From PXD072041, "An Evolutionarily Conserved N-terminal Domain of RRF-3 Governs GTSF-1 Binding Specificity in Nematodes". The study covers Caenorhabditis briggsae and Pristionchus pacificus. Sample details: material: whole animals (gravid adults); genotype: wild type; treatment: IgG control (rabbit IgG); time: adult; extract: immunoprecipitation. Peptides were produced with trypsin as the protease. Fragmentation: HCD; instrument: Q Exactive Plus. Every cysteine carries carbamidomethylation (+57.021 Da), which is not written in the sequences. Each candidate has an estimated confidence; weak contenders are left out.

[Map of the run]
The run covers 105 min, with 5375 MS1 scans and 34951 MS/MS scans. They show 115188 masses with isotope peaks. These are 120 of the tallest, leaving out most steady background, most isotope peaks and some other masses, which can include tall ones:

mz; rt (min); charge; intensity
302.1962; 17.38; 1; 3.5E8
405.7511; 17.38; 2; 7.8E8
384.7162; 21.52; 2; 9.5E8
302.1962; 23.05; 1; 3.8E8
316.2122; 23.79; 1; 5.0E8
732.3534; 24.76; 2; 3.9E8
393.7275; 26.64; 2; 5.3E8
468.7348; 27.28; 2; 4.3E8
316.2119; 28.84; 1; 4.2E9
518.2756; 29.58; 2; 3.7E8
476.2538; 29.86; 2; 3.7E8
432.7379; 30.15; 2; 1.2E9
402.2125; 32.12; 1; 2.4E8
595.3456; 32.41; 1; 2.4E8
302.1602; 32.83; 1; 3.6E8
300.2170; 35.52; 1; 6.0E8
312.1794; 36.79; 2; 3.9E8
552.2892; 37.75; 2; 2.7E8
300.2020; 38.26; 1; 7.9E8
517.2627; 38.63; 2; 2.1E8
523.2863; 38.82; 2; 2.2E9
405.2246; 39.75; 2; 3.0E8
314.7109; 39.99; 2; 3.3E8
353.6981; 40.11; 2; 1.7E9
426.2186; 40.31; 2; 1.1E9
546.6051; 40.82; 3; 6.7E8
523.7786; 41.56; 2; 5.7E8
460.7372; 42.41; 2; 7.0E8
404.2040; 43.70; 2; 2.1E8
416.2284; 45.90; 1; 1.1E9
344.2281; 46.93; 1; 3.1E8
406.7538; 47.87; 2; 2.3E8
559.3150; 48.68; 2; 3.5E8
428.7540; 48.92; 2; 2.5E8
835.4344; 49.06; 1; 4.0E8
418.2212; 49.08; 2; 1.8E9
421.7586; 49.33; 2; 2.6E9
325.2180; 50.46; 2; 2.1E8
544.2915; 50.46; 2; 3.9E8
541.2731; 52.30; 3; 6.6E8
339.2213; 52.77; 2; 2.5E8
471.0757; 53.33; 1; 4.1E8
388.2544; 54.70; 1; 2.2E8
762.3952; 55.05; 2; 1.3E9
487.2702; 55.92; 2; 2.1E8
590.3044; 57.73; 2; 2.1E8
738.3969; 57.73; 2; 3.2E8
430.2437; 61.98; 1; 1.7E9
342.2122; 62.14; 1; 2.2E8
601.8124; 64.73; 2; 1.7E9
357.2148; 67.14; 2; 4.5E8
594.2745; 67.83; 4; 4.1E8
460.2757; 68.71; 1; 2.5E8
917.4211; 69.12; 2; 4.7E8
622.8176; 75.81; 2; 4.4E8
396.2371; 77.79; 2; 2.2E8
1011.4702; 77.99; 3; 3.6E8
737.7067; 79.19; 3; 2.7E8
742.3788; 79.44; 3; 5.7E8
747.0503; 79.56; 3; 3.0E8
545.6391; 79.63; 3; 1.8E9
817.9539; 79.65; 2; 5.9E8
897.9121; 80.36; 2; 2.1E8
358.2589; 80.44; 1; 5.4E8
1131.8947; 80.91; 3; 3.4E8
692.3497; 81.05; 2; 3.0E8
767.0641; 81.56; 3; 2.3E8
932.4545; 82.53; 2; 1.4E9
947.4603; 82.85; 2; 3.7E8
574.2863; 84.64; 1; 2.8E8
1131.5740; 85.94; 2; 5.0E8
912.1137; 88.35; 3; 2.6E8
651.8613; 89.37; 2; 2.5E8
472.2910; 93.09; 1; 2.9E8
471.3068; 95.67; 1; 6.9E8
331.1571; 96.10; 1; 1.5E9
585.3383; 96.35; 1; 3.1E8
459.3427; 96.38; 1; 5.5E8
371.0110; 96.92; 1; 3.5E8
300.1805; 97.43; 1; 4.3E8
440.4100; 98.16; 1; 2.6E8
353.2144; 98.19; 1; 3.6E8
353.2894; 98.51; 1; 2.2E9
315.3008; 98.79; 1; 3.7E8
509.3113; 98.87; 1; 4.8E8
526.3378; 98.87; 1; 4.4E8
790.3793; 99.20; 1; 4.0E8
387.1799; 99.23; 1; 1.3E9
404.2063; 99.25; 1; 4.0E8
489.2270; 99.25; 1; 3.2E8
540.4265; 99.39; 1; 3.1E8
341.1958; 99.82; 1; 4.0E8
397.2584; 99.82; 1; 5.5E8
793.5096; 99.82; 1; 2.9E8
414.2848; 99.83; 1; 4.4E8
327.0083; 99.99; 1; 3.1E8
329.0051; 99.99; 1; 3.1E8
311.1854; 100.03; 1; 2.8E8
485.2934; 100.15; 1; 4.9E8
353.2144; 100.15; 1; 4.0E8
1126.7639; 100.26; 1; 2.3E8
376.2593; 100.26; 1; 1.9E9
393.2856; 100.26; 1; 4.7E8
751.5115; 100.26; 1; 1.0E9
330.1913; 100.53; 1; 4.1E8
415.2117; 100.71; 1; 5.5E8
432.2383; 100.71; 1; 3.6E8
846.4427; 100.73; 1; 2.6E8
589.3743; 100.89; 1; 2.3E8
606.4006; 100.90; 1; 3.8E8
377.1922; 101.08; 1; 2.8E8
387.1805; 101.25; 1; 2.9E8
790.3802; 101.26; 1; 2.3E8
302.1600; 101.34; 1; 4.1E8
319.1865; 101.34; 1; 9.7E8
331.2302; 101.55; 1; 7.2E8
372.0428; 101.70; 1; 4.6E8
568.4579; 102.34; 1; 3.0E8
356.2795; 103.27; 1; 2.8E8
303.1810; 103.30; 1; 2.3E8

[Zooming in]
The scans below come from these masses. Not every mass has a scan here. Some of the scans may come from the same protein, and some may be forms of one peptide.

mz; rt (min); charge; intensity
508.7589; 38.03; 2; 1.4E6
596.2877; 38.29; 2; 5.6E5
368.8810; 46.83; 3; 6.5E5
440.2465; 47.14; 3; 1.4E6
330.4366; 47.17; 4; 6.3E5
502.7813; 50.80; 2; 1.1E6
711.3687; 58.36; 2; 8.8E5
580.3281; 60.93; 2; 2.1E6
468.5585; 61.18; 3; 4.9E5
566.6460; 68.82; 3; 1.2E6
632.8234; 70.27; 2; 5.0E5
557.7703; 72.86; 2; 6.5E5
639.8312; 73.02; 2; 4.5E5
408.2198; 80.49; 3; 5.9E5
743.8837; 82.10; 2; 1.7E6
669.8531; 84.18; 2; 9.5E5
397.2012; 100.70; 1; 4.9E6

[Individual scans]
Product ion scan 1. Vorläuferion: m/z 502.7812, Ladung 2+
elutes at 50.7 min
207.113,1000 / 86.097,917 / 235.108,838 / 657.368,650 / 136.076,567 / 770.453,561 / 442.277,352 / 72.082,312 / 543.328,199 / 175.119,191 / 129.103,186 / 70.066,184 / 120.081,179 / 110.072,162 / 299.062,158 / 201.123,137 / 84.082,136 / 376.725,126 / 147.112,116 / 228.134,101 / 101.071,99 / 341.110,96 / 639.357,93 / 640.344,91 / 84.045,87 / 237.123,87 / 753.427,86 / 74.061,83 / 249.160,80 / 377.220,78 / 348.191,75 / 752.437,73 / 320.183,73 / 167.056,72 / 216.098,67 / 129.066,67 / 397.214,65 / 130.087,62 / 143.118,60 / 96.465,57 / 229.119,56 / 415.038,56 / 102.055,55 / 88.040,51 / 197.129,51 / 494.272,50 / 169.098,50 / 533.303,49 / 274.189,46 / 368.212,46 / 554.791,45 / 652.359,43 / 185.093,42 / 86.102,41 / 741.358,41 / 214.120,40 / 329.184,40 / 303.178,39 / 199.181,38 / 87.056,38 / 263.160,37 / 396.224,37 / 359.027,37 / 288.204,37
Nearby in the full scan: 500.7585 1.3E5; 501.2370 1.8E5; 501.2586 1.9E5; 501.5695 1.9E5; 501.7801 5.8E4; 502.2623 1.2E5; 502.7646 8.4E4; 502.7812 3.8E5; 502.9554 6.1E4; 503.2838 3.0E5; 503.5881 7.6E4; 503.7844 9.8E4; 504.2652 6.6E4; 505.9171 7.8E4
Candidate peptides:
* AYLNTPAVR [90%]
Explained peaks: 207.113 is a(2) | 86.097 is L/I immonium | 235.108 is b(2) | 657.368 is y(6) | 136.076 is Y immonium | 770.453 is y(7) | 442.277 is y(4) | 72.082 is V immonium | 543.328 is y(5) | 175.119 is y(1) | 70.066 is P immonium | 376.725 is y(7)-H2O++ | 228.134 is internal LN | 639.357 is y(6)-H2O | 640.344 is y(6)-NH3 | 753.427 is y(7)-NH3 | 74.061 is T immonium | 377.220 is y(7)-NH3++ | 348.191 is b(3) | 752.437 is y(7)-H2O | 320.183 is y(6)-H2O++ | 216.098 is internal NT | 494.272 is precursor-NH3++ | 169.098 is internal PA | 274.189 is y(2) | 329.184 is y(6)++ | 87.056 is N immonium | 263.160 is y(5)-H2O++

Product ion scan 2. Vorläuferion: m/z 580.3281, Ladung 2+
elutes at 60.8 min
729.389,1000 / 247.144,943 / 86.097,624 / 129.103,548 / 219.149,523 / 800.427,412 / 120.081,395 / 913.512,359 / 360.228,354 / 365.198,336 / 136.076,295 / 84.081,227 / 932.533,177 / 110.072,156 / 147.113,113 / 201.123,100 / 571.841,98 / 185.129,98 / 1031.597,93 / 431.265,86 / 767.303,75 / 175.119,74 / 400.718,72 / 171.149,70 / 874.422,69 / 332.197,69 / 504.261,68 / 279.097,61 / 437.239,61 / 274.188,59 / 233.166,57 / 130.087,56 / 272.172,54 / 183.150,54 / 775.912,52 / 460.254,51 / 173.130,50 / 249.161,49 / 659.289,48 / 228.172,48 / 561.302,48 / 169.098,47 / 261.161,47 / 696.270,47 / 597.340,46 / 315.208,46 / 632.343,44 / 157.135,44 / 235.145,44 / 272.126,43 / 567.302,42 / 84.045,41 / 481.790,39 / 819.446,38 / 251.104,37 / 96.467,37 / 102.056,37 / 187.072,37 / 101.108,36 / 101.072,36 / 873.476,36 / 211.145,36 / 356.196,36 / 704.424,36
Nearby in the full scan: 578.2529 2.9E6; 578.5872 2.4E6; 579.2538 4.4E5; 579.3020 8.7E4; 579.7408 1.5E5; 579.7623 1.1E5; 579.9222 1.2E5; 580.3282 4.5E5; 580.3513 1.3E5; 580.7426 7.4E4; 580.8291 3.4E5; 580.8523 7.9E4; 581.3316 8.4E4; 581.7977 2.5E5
Candidate peptides:
* VFIAPATGEVR [99%]
Explained peaks: 729.389 is y(7) | 247.144 is b(2) | 86.097 is L/I immonium | 219.149 is a(2) | 800.427 is y(8) | 120.081 is F immonium | 913.512 is y(9) | 360.228 is b(3) | 365.198 is y(7)++ | 185.129 is internal IA | 431.265 is b(4) | 175.119 is y(1) | 400.718 is y(8)++ | 332.197 is internal FIA | 274.188 is y(2) | 233.166 is internal FI-CO | 460.254 is y(4) | 561.302 is y(5) | 169.098 is internal AP | 261.161 is internal FI | 632.343 is y(6) | 157.135 is internal IA-CO | 84.045 is E-H2O immonium | 102.056 is E immonium | 187.072 is internal GE | 356.196 is y(7)-H2O++

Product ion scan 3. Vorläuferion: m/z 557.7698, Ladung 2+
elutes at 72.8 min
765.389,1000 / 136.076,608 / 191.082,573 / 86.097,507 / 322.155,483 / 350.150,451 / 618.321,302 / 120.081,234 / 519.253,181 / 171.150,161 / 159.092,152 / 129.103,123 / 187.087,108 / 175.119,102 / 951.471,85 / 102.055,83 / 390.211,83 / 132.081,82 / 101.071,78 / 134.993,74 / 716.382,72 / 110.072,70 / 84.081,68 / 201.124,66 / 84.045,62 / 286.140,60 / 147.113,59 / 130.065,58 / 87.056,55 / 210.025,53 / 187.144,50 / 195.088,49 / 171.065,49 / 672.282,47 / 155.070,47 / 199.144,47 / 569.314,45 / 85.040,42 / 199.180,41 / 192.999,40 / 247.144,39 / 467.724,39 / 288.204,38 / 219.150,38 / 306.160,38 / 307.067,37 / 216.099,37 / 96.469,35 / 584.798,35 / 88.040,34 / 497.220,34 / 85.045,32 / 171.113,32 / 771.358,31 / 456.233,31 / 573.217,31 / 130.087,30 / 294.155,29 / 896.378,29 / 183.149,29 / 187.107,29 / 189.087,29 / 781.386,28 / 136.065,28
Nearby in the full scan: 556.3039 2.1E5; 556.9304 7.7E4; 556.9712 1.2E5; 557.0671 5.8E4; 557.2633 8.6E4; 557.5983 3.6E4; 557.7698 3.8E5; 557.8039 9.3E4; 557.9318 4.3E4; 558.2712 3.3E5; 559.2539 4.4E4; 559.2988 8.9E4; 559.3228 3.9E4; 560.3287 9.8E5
Candidate peptides:
* YWFVESQR [99%]
Explained peaks: 765.389 is y(6) | 136.076 is Y immonium | 322.155 is a(2) | 350.150 is b(2) | 618.321 is y(5) | 120.081 is F immonium | 519.253 is y(4) | 159.092 is W immonium | 175.119 is y(1) | 951.471 is y(7) | 102.055 is E immonium | 390.211 is y(3) | 101.071 is Q immonium | 84.045 is E-H2O immonium | 247.144 is internal FV | 467.724 is y(7)-NH3++ | 219.150 is internal FV-CO | 216.099 is internal SQ | 497.220 is b(3)

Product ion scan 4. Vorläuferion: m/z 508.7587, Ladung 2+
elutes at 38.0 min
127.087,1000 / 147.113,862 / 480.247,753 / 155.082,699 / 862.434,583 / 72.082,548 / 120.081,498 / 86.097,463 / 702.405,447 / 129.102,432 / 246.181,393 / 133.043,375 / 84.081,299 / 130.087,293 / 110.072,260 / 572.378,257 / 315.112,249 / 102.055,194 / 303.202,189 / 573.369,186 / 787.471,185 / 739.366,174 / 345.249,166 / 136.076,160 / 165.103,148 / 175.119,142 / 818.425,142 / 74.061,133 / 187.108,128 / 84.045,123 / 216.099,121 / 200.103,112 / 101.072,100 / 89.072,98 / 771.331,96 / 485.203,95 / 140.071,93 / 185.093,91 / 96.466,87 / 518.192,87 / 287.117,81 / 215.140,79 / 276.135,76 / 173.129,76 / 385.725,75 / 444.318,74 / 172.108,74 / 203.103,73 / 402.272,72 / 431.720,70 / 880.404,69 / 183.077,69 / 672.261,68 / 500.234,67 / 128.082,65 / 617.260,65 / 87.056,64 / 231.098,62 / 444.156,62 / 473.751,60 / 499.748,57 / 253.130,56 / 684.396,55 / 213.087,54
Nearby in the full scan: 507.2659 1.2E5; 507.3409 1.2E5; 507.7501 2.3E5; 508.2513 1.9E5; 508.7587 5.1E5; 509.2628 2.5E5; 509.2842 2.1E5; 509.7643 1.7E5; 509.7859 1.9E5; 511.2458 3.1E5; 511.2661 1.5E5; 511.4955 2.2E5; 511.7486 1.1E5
Candidate peptides:
* GPCEEVVVK [99%]
Explained peaks: 127.087 is a(2) | 147.113 is y(1) | 480.247 is y(8)++ | 155.082 is b(2) | 862.434 is y(7) | 72.082 is V immonium | 702.405 is y(6) | 129.102 is y(1)-H2O | 246.181 is y(2) | 133.043 is C(cam) immonium | 84.081 is K-NH3 immonium | 130.087 is y(1)-NH3 | 315.112 is b(3) | 102.055 is E immonium | 345.249 is y(3) | 84.045 is E-H2O immonium | 771.331 is b(7) | 518.192 is internal CEEV | 287.117 is a(3) | 444.318 is y(4) | 431.720 is y(7)++ | 672.261 is b(6) | 444.156 is b(4) | 499.748 is precursor-H2O++ | 684.396 is y(6)-H2O

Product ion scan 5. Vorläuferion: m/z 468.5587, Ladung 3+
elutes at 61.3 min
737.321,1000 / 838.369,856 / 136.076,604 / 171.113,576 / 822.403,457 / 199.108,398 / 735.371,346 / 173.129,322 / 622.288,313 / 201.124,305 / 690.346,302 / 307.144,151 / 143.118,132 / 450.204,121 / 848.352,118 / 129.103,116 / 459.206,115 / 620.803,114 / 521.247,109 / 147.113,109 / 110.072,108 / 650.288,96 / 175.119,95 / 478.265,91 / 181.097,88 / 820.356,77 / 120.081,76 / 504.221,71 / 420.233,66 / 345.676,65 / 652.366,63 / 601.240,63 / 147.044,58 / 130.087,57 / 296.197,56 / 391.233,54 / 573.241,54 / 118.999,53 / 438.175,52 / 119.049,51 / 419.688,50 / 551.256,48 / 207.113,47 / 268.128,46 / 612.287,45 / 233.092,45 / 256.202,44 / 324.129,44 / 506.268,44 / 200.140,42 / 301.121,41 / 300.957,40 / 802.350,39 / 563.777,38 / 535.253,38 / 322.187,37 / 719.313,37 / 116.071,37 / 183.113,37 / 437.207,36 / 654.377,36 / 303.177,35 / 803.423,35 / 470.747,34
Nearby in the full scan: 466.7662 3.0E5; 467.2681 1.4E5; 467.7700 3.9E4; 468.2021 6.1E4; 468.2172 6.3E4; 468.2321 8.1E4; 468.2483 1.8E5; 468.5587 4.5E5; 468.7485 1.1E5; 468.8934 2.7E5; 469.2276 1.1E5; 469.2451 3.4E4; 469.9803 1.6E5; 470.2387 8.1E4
Candidate peptides:
* YNDAHIPDSPFK [99%]
Explained peaks: 136.076 is Y immonium | 690.346 is y(6) | 129.103 is y(1)-H2O | 620.803 is y(11)++ | 147.113 is y(1) | 110.072 is H immonium | 478.265 is y(4) | 120.081 is F immonium | 345.676 is y(6)++ | 601.240 is b(5) | 130.087 is y(1)-NH3 | 391.233 is y(3) | 573.241 is a(5) | 438.175 is internal NDAH | 612.287 is y(11)-NH3++ | 324.129 is internal DAH | 506.268 is y(9)++ | 301.121 is b(5)++ | 563.777 is y(10)++ | 322.187 is internal AHI | 803.423 is y(7) | 470.747 is y(8)++
Likely interfering peptide: ISISDICK (2+, m/z 468.25): 201.124 is b(2) | 307.144 is y(2) | 535.253 is y(4) | 622.288 is y(5) | 735.371 is y(6) | 822.403 is y(7)

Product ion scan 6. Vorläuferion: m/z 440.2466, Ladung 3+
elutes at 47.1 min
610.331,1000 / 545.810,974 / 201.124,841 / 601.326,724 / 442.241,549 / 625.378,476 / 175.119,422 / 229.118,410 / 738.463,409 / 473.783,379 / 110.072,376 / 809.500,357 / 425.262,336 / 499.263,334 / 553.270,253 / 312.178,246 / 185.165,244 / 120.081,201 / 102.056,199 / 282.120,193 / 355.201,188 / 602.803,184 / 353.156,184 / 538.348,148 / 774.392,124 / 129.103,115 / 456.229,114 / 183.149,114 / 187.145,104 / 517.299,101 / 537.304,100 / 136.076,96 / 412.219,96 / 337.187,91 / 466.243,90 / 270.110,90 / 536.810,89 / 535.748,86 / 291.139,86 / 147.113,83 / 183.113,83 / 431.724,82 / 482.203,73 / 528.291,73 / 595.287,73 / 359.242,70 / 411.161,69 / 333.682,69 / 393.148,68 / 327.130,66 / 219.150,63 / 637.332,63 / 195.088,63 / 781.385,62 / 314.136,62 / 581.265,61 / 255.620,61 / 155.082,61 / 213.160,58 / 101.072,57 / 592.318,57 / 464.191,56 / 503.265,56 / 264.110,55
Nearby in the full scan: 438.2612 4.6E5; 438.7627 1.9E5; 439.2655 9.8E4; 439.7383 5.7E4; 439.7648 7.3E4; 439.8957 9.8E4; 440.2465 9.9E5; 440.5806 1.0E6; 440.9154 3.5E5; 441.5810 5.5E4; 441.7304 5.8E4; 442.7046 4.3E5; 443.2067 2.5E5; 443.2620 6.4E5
Candidate peptides:
* VEGSHALSILHR [99%]
Explained peaks: 610.331 is y(11)++ | 545.810 is y(10)++ | 201.124 is a(2) | 601.326 is y(11)-H2O++ | 625.378 is y(5) | 175.119 is y(1) | 229.118 is b(2) | 738.463 is y(6) | 473.783 is y(8)++ | 110.072 is H immonium | 809.500 is y(7) | 425.262 is y(3) | 553.270 is a(6) | 312.178 is y(2) | 102.056 is E immonium | 282.120 is internal GSH | 353.156 is internal GSHA | 538.348 is y(4) | 517.299 is y(9)++ | 536.810 is y(10)-H2O++ | 291.139 is b(6)++ | 411.161 is internal EGSH | 781.385 is b(8) | 581.265 is b(6) | 255.620 is b(5)++ | 264.110 is internal GSH-H2O

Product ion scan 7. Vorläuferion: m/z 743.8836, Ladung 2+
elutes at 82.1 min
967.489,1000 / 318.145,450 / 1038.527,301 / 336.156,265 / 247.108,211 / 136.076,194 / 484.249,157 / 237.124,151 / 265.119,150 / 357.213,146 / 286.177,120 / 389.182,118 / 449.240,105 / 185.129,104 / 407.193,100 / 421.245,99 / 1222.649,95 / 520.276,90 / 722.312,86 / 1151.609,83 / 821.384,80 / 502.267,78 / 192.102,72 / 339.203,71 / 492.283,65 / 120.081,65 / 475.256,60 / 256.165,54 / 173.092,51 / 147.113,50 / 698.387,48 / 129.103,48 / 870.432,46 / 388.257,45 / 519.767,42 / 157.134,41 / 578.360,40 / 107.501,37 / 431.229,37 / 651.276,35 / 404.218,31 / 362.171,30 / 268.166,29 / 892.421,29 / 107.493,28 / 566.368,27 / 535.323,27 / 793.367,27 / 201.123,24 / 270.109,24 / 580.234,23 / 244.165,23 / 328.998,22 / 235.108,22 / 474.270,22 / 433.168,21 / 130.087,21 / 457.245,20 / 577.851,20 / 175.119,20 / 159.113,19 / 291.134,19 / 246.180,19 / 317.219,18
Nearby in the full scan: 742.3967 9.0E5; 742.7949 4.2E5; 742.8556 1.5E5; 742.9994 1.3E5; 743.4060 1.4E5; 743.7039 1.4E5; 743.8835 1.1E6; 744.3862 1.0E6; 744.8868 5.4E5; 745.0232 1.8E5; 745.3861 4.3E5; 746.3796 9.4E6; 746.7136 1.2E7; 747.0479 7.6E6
Candidate peptides:
* YTALAPGDYFAAVK [99%]
Explained peaks: 967.489 is y(9) | 318.145 is b(3)-H2O | 1038.527 is y(10) | 336.156 is b(3) | 247.108 is b(2)-H2O | 136.076 is Y immonium | 484.249 is y(9)++ | 237.124 is a(2) | 265.119 is b(2) | 357.213 is internal TALA | 286.177 is internal TAL | 449.240 is b(4) | 185.129 is internal AL | 421.245 is a(4) | 1222.649 is y(12) | 520.276 is b(5) | 1151.609 is y(11) | 502.267 is b(5)-H2O | 339.203 is internal LAPG | 492.283 is a(5) | 120.081 is F immonium | 256.165 is internal ALA | 173.092 is internal TA | 147.113 is y(1) | 698.387 is y(6) | 129.103 is y(1)-H2O | 870.432 is y(8) | 388.257 is y(4) | 519.767 is y(10)++ | 157.134 is internal AL-CO | 431.229 is b(4)-H2O | 651.276 is internal PGDYFA | 268.166 is internal TAL-H2O | 535.323 is y(5) | 270.109 is internal PGD | 130.087 is y(1)-NH3 | 246.180 is y(2) | 317.219 is y(3)

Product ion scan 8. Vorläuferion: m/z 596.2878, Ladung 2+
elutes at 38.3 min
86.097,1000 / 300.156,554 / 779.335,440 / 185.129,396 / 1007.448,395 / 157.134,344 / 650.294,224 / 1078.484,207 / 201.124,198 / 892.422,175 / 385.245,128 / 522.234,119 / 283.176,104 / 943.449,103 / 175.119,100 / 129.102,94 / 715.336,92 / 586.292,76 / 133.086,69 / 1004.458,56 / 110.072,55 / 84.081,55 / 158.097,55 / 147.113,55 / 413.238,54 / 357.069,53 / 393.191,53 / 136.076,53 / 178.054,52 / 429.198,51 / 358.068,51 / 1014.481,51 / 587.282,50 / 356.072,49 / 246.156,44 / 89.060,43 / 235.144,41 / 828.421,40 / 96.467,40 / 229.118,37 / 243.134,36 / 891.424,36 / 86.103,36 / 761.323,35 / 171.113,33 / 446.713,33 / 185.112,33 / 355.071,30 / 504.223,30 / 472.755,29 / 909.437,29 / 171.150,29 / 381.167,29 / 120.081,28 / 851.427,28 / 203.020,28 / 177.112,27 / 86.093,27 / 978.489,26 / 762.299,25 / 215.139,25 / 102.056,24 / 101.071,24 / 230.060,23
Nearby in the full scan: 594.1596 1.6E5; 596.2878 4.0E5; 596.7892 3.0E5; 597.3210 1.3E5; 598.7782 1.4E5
Candidate peptides:
* IADIEQEM[+15.9949]AR [99%]
Explained peaks: 86.097 is L/I immonium | 300.156 is b(3) | 779.335 is y(6) | 185.129 is b(2) | 1007.448 is y(8) | 157.134 is a(2) | 650.294 is y(5) | 1078.484 is y(9) | 201.124 is internal DI-CO | 892.422 is y(7) | 385.245 is a(4) | 522.234 is y(4) | 943.449 is y(8)-CH4SO | 175.119 is y(1) | 715.336 is y(6)-CH4SO | 586.292 is y(5)-CH4SO | 413.238 is b(4) | 393.191 is y(3) | 429.198 is internal ADIE | 1014.481 is y(9)-CH4SO | 587.282 is precursor-H2O++ | 246.156 is y(2) | 828.421 is y(7)-CH4SO | 229.118 is internal DI | 243.134 is internal IE | 761.323 is y(6)-H2O | 446.713 is y(7)++ | 504.223 is y(8)++ | 381.167 is y(6)-H2O++ | 215.139 is internal IE-CO | 102.056 is E immonium | 101.071 is Q immonium

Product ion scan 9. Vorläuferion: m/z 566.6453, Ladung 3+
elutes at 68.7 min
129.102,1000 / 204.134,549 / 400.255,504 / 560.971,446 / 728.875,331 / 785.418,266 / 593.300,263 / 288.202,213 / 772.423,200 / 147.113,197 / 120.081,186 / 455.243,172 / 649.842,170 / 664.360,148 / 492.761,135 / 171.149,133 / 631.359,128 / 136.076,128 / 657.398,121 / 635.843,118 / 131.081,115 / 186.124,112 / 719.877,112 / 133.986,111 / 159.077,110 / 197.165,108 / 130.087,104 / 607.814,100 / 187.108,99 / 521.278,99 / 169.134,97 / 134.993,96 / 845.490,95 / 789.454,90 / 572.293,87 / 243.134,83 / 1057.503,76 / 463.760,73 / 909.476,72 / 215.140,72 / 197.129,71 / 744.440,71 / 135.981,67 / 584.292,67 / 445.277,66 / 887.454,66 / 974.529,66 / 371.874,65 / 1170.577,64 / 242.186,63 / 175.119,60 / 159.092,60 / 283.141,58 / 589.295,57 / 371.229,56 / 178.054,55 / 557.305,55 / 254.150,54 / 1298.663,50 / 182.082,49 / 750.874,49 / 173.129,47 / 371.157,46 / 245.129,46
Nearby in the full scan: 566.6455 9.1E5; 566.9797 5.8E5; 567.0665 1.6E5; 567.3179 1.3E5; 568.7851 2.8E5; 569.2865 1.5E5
Candidate peptides:
* KLELASFHDSGIPVGK [99%]
Explained peaks: 129.102 is y(1)-H2O | 204.134 is y(2) | 400.255 is y(4) | 560.971 is precursor-NH3+++ | 728.875 is y(14)++ | 785.418 is y(15)++ | 593.300 is b(11)++ | 772.423 is y(8) | 147.113 is y(1) | 120.081 is F immonium | 455.243 is y(9)++ | 649.842 is b(12)++ | 664.360 is y(13)++ | 657.398 is y(7) | 131.081 is internal AS-CO | 186.124 is y(2)-H2O | 719.877 is y(14)-H2O++ | 159.077 is internal AS | 130.087 is y(1)-NH3 | 607.814 is y(12)++ | 187.108 is y(2)-NH3 | 521.278 is b(9)++ | 169.134 is internal PV-CO | 789.454 is b(7) | 572.293 is y(11)++ | 243.134 is internal LE | 463.760 is b(8)++ | 909.476 is y(9) | 215.140 is internal LE-CO | 197.129 is internal PV | 584.292 is b(11)-H2O++ | 242.186 is b(2) | 371.229 is b(3) | 254.150 is internal PVG | 1298.663 is b(12)

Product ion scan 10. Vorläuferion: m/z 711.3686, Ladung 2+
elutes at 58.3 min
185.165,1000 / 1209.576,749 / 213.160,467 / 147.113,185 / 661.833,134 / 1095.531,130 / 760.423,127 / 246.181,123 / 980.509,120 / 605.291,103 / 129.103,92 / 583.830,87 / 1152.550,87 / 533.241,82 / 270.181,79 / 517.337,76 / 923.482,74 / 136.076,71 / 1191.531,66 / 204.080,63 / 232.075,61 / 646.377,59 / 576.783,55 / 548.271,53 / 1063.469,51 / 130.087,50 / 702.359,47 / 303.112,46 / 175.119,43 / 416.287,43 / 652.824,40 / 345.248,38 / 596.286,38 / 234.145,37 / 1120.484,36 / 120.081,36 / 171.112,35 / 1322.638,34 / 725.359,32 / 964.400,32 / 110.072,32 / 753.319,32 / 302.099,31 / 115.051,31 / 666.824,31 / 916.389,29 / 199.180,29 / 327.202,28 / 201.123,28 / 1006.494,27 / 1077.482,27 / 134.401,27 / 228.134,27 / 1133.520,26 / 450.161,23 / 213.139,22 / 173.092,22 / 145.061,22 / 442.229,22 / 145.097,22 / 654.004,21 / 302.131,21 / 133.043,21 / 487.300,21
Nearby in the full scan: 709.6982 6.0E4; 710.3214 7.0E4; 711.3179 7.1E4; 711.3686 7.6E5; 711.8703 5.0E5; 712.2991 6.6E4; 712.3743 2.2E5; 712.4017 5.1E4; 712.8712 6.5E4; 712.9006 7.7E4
Candidate peptides:
* VLGGN[+0.9840]GYNETAVVK [99%]
Explained peaks: 185.165 is a(2) | 1209.576 is y(12) | 213.160 is b(2) | 147.113 is y(1) | 661.833 is y(13)++ | 1095.531 is y(10) | 760.423 is y(7) | 246.181 is y(2) | 980.509 is y(9) | 605.291 is y(12)++ | 129.103 is y(1)-H2O | 1152.550 is y(11) | 270.181 is b(3) | 517.337 is y(5) | 923.482 is y(8) | 136.076 is Y immonium | 646.377 is y(6) | 576.783 is y(11)++ | 548.271 is y(10)++ | 130.087 is y(1)-NH3 | 702.359 is precursor-H2O++ | 416.287 is y(4) | 652.824 is y(13)-H2O++ | 345.248 is y(3) | 596.286 is y(12)-H2O++ | 171.112 is internal LG | 115.051 is internal GG | 327.202 is b(4) | 1077.482 is b(11) | 228.134 is internal LGG | 450.161 is internal N[+0.9840]GYN | 173.092 is internal TA | 442.229 is b(5) | 145.097 is internal TA-CO

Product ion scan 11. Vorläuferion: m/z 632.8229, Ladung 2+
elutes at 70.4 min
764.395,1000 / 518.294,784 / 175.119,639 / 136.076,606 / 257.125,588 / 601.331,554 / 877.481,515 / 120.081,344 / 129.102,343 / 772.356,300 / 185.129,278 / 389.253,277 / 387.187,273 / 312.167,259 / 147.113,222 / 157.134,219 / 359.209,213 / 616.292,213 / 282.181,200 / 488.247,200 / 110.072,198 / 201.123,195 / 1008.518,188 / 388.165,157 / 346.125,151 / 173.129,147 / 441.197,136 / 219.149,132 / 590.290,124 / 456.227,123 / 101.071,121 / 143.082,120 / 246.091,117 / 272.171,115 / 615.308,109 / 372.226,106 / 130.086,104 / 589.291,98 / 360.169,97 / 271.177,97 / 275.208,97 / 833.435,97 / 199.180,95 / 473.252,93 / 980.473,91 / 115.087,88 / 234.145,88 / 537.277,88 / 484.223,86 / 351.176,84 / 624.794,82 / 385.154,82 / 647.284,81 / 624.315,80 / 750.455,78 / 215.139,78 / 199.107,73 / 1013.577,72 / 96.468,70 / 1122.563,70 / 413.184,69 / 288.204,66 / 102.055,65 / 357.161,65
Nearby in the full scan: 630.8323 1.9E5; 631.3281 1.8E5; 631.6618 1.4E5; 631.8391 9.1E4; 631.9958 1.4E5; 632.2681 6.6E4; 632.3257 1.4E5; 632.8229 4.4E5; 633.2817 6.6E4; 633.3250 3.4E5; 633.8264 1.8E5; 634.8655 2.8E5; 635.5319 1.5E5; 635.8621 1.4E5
Candidate peptides:
* AANMLYLESPR [99%]
Explained peaks: 764.395 is y(6) | 175.119 is y(1) | 136.076 is Y immonium | 257.125 is b(3) | 601.331 is y(5) | 877.481 is y(7) | 488.247 is y(4) | 1008.518 is y(8) | 388.165 is b(4) | 143.082 is b(2) | 246.091 is internal NM | 272.171 is y(2) | 360.169 is a(4) | 115.087 is a(2) | 484.223 is b(5)-NH3 | 647.284 is b(6)-NH3 | 624.315 is precursor-NH3++ | 1122.563 is y(9) | 102.055 is E immonium

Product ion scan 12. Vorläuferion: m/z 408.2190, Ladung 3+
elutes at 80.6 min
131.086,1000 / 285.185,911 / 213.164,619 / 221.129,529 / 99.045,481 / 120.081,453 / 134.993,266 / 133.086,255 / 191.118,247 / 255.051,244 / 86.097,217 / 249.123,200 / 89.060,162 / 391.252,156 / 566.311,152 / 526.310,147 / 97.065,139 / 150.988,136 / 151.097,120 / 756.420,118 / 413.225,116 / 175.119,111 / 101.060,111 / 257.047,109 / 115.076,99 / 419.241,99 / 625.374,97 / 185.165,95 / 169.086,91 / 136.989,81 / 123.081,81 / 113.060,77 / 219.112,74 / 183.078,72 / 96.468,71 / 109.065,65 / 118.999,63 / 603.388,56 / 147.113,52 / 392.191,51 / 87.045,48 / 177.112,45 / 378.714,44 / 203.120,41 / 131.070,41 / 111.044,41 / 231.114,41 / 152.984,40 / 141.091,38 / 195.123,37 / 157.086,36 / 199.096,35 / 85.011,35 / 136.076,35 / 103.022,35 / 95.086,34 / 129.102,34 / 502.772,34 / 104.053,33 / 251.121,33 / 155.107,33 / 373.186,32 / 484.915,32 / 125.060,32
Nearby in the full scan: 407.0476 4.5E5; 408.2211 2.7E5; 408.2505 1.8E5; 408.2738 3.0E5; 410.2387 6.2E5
Candidate peptides:
* AFTFMVLTHR [99%]
Explained peaks: 120.081 is F immonium | 191.118 is a(2) | 86.097 is L/I immonium | 526.310 is y(4) | 756.420 is y(6) | 413.225 is y(3) | 175.119 is y(1) | 625.374 is y(5) | 219.112 is b(2) | 378.714 is y(6)++ | 502.772 is y(8)++ | 104.053 is M immonium

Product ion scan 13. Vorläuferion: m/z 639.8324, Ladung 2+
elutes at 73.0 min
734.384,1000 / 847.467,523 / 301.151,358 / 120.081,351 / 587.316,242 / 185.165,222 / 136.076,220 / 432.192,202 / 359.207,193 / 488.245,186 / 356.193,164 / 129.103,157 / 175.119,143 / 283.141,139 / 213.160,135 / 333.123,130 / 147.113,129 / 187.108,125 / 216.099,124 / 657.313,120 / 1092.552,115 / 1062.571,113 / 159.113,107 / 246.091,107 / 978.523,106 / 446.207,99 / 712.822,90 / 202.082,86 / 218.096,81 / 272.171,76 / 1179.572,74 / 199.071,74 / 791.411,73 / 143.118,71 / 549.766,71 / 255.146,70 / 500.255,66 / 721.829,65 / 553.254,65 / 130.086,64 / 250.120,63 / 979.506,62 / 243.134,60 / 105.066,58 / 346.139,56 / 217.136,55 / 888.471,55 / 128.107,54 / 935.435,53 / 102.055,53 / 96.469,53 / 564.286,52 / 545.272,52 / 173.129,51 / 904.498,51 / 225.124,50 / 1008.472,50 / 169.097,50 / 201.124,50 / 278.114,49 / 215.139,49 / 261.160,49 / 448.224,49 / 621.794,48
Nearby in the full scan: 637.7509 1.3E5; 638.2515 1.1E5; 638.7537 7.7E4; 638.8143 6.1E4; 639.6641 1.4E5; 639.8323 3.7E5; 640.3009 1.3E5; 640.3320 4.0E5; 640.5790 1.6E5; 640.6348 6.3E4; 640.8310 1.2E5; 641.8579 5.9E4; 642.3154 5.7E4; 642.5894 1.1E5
Candidate peptides:
* VSNMIFVESPR [99%]
Explained peaks: 734.384 is y(6) | 847.467 is y(7) | 301.151 is b(3) | 120.081 is F immonium | 587.316 is y(5) | 432.192 is b(4) | 359.207 is y(3) | 488.245 is y(4) | 175.119 is y(1) | 283.141 is b(3)-H2O | 333.123 is internal SNM | 187.108 is b(2) | 1092.552 is y(9) | 159.113 is a(2) | 246.091 is internal NM | 446.207 is internal SNMI | 202.082 is internal SN | 218.096 is internal NM-CO | 272.171 is y(2) | 791.411 is b(7) | 255.146 is y(2)-NH3 | 102.055 is E immonium | 545.272 is b(5) | 169.097 is b(2)-H2O | 261.160 is internal IF

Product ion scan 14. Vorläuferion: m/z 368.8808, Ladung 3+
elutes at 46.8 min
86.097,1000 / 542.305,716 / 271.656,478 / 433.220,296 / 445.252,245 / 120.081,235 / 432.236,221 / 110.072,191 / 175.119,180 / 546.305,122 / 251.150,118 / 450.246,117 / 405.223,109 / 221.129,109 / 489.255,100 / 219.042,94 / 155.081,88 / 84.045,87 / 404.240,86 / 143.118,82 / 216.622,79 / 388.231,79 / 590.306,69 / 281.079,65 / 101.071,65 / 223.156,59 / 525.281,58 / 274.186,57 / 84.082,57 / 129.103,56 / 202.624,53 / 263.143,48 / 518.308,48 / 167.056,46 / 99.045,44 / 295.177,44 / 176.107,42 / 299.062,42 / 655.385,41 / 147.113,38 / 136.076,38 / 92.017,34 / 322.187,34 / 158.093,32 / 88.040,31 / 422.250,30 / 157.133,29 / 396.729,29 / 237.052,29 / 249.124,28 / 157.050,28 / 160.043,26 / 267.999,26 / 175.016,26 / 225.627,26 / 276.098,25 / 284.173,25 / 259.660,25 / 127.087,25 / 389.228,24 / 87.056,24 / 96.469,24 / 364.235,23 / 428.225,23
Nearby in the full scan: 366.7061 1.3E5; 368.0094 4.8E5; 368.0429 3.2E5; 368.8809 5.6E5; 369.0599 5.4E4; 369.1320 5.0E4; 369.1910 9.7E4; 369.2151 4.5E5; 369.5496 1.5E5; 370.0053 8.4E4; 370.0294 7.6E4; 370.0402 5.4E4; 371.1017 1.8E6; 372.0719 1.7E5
Candidate peptides:
* QALHIPGNVR [99%]
Explained peaks: 86.097 is L/I immonium | 542.305 is y(5) | 271.656 is y(5)++ | 433.220 is b(4)-NH3 | 445.252 is y(4) | 432.236 is b(4)-H2O | 110.072 is H immonium | 175.119 is y(1) | 546.305 is b(5)-NH3 | 251.150 is internal LH | 450.246 is b(4) | 405.223 is internal HIPG | 155.081 is internal PG | 84.045 is Q-NH3 immonium | 216.622 is b(4)-H2O++ | 388.231 is y(3) | 101.071 is a(1) | 223.156 is internal LH-CO | 525.281 is y(5)-NH3 | 274.186 is y(2) | 263.143 is y(5)-NH3++ | 295.177 is b(3)-H2O | 655.385 is y(6) | 322.187 is internal ALH | 158.093 is y(1)-NH3 | 422.250 is a(4) | 396.729 is y(7)++ | 225.627 is b(4)++ | 127.087 is internal PG-CO | 87.056 is N immonium | 364.235 is internal LHI | 428.225 is y(4)-NH3

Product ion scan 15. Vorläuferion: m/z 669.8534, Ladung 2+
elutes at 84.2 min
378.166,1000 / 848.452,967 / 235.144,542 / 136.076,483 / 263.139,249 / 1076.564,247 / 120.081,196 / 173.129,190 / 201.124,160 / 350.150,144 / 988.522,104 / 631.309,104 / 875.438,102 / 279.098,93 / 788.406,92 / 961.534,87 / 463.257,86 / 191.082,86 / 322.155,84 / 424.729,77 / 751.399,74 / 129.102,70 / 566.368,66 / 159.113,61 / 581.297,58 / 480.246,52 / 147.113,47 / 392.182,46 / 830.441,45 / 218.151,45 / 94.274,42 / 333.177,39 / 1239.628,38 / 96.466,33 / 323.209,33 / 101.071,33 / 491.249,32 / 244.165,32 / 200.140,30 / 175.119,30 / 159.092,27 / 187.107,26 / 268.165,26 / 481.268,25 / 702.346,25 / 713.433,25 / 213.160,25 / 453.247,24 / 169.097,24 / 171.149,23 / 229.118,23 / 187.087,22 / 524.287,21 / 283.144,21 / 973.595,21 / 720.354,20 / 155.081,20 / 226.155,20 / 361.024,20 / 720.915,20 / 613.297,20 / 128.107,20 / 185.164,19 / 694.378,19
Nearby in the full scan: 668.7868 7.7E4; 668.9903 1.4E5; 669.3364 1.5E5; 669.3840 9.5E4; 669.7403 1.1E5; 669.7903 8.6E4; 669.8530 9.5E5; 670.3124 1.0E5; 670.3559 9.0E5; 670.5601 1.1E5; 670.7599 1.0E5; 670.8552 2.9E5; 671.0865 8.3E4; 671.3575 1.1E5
Candidate peptides:
* VYDLPGLTFDAK [99%]
Explained peaks: 378.166 is b(3) | 848.452 is y(8) | 235.144 is a(2) | 136.076 is Y immonium | 263.139 is b(2) | 1076.564 is y(10) | 120.081 is F immonium | 201.124 is y(2)-NH3 | 988.522 is b(9)-H2O | 631.309 is internal PGLTFD | 279.098 is internal YD | 961.534 is y(9) | 463.257 is a(4) | 424.729 is y(8)++ | 751.399 is y(7) | 129.102 is y(1)-H2O | 581.297 is y(5) | 480.246 is y(4) | 147.113 is y(1) | 392.182 is internal YDL | 830.441 is y(8)-H2O | 218.151 is y(2) | 333.177 is y(3) | 1239.628 is y(11) | 491.249 is b(4) | 200.140 is y(2)-H2O | 268.165 is internal LPG | 481.268 is y(9)++ | 229.118 is internal DL | 155.081 is internal PG | 694.378 is y(6)

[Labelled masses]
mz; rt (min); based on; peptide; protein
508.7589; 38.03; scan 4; GPCEEVVVK; Fln-1 (A0A2A6C239)
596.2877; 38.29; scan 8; IADIEQEM[+15.9949]AR; 50S ribosome-binding GTPase (A0A2A6BW85)
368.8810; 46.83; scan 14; QALHIPGNVR; Carboxypeptidase (A0A2A6BFV7)
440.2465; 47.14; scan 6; VEGSHALSILHR; Fln-1 (A0A2A6C239)
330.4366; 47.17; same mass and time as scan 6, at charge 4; VEGSHALSILHR; Fln-1 (A0A2A6C239)
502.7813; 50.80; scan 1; AYLNTPAVR; Carboxypeptidase (A0A2A6BFV7)
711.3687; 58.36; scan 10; VLGGN[+0.9840]GYNETAVVK; Fln-1 (A0A2A6C239)
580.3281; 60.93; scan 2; VFIAPATGEVR; Fln-1 (A0A2A6C239)
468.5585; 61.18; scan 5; YNDAHIPDSPFK; Fln-1 (A0A2A6C239)
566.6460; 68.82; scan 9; KLELASFHDSGIPVGK; Fln-1 (A0A2A6C239)
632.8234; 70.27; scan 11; AANMLYLESPR; Carboxypeptidase (A0A2A6BFV7)
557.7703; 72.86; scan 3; YWFVESQR; Carboxypeptidase (A0A2A6BFV7)
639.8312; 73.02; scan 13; VSNMIFVESPR; Carboxypeptidase (A0A2A6BFV7)
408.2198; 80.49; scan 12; AFTFMVLTHR; Fln-1 (A0A2A6C239)
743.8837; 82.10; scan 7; YTALAPGDYFAAVK; Fln-1 (A0A2A6C239)
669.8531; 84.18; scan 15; VYDLPGLTFDAK; Carboxypeptidase (A0A2A6BFV7)
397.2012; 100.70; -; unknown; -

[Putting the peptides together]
- Scans 1, 3, 11, 13, 14 and 15: 6 peptides of Carboxypeptidase (WBGene00090070, A0A2A6BFV7, Pristionchus pacificus). These scans cover residues 114-124, 385-403, 571-582, 600-607 and 656-666 of its 2220 residues.
- Scans 2, 4, 5, 6, 7, 9, 10 and 12: 8 peptides of Fln-1 (WBGene00111046, A0A2A6C239, Pristionchus pacificus). These scans cover residues 2073-2084, 2178-2226, 2354-2367, 2386-2399 and 2463-2471 of its 2510 residues.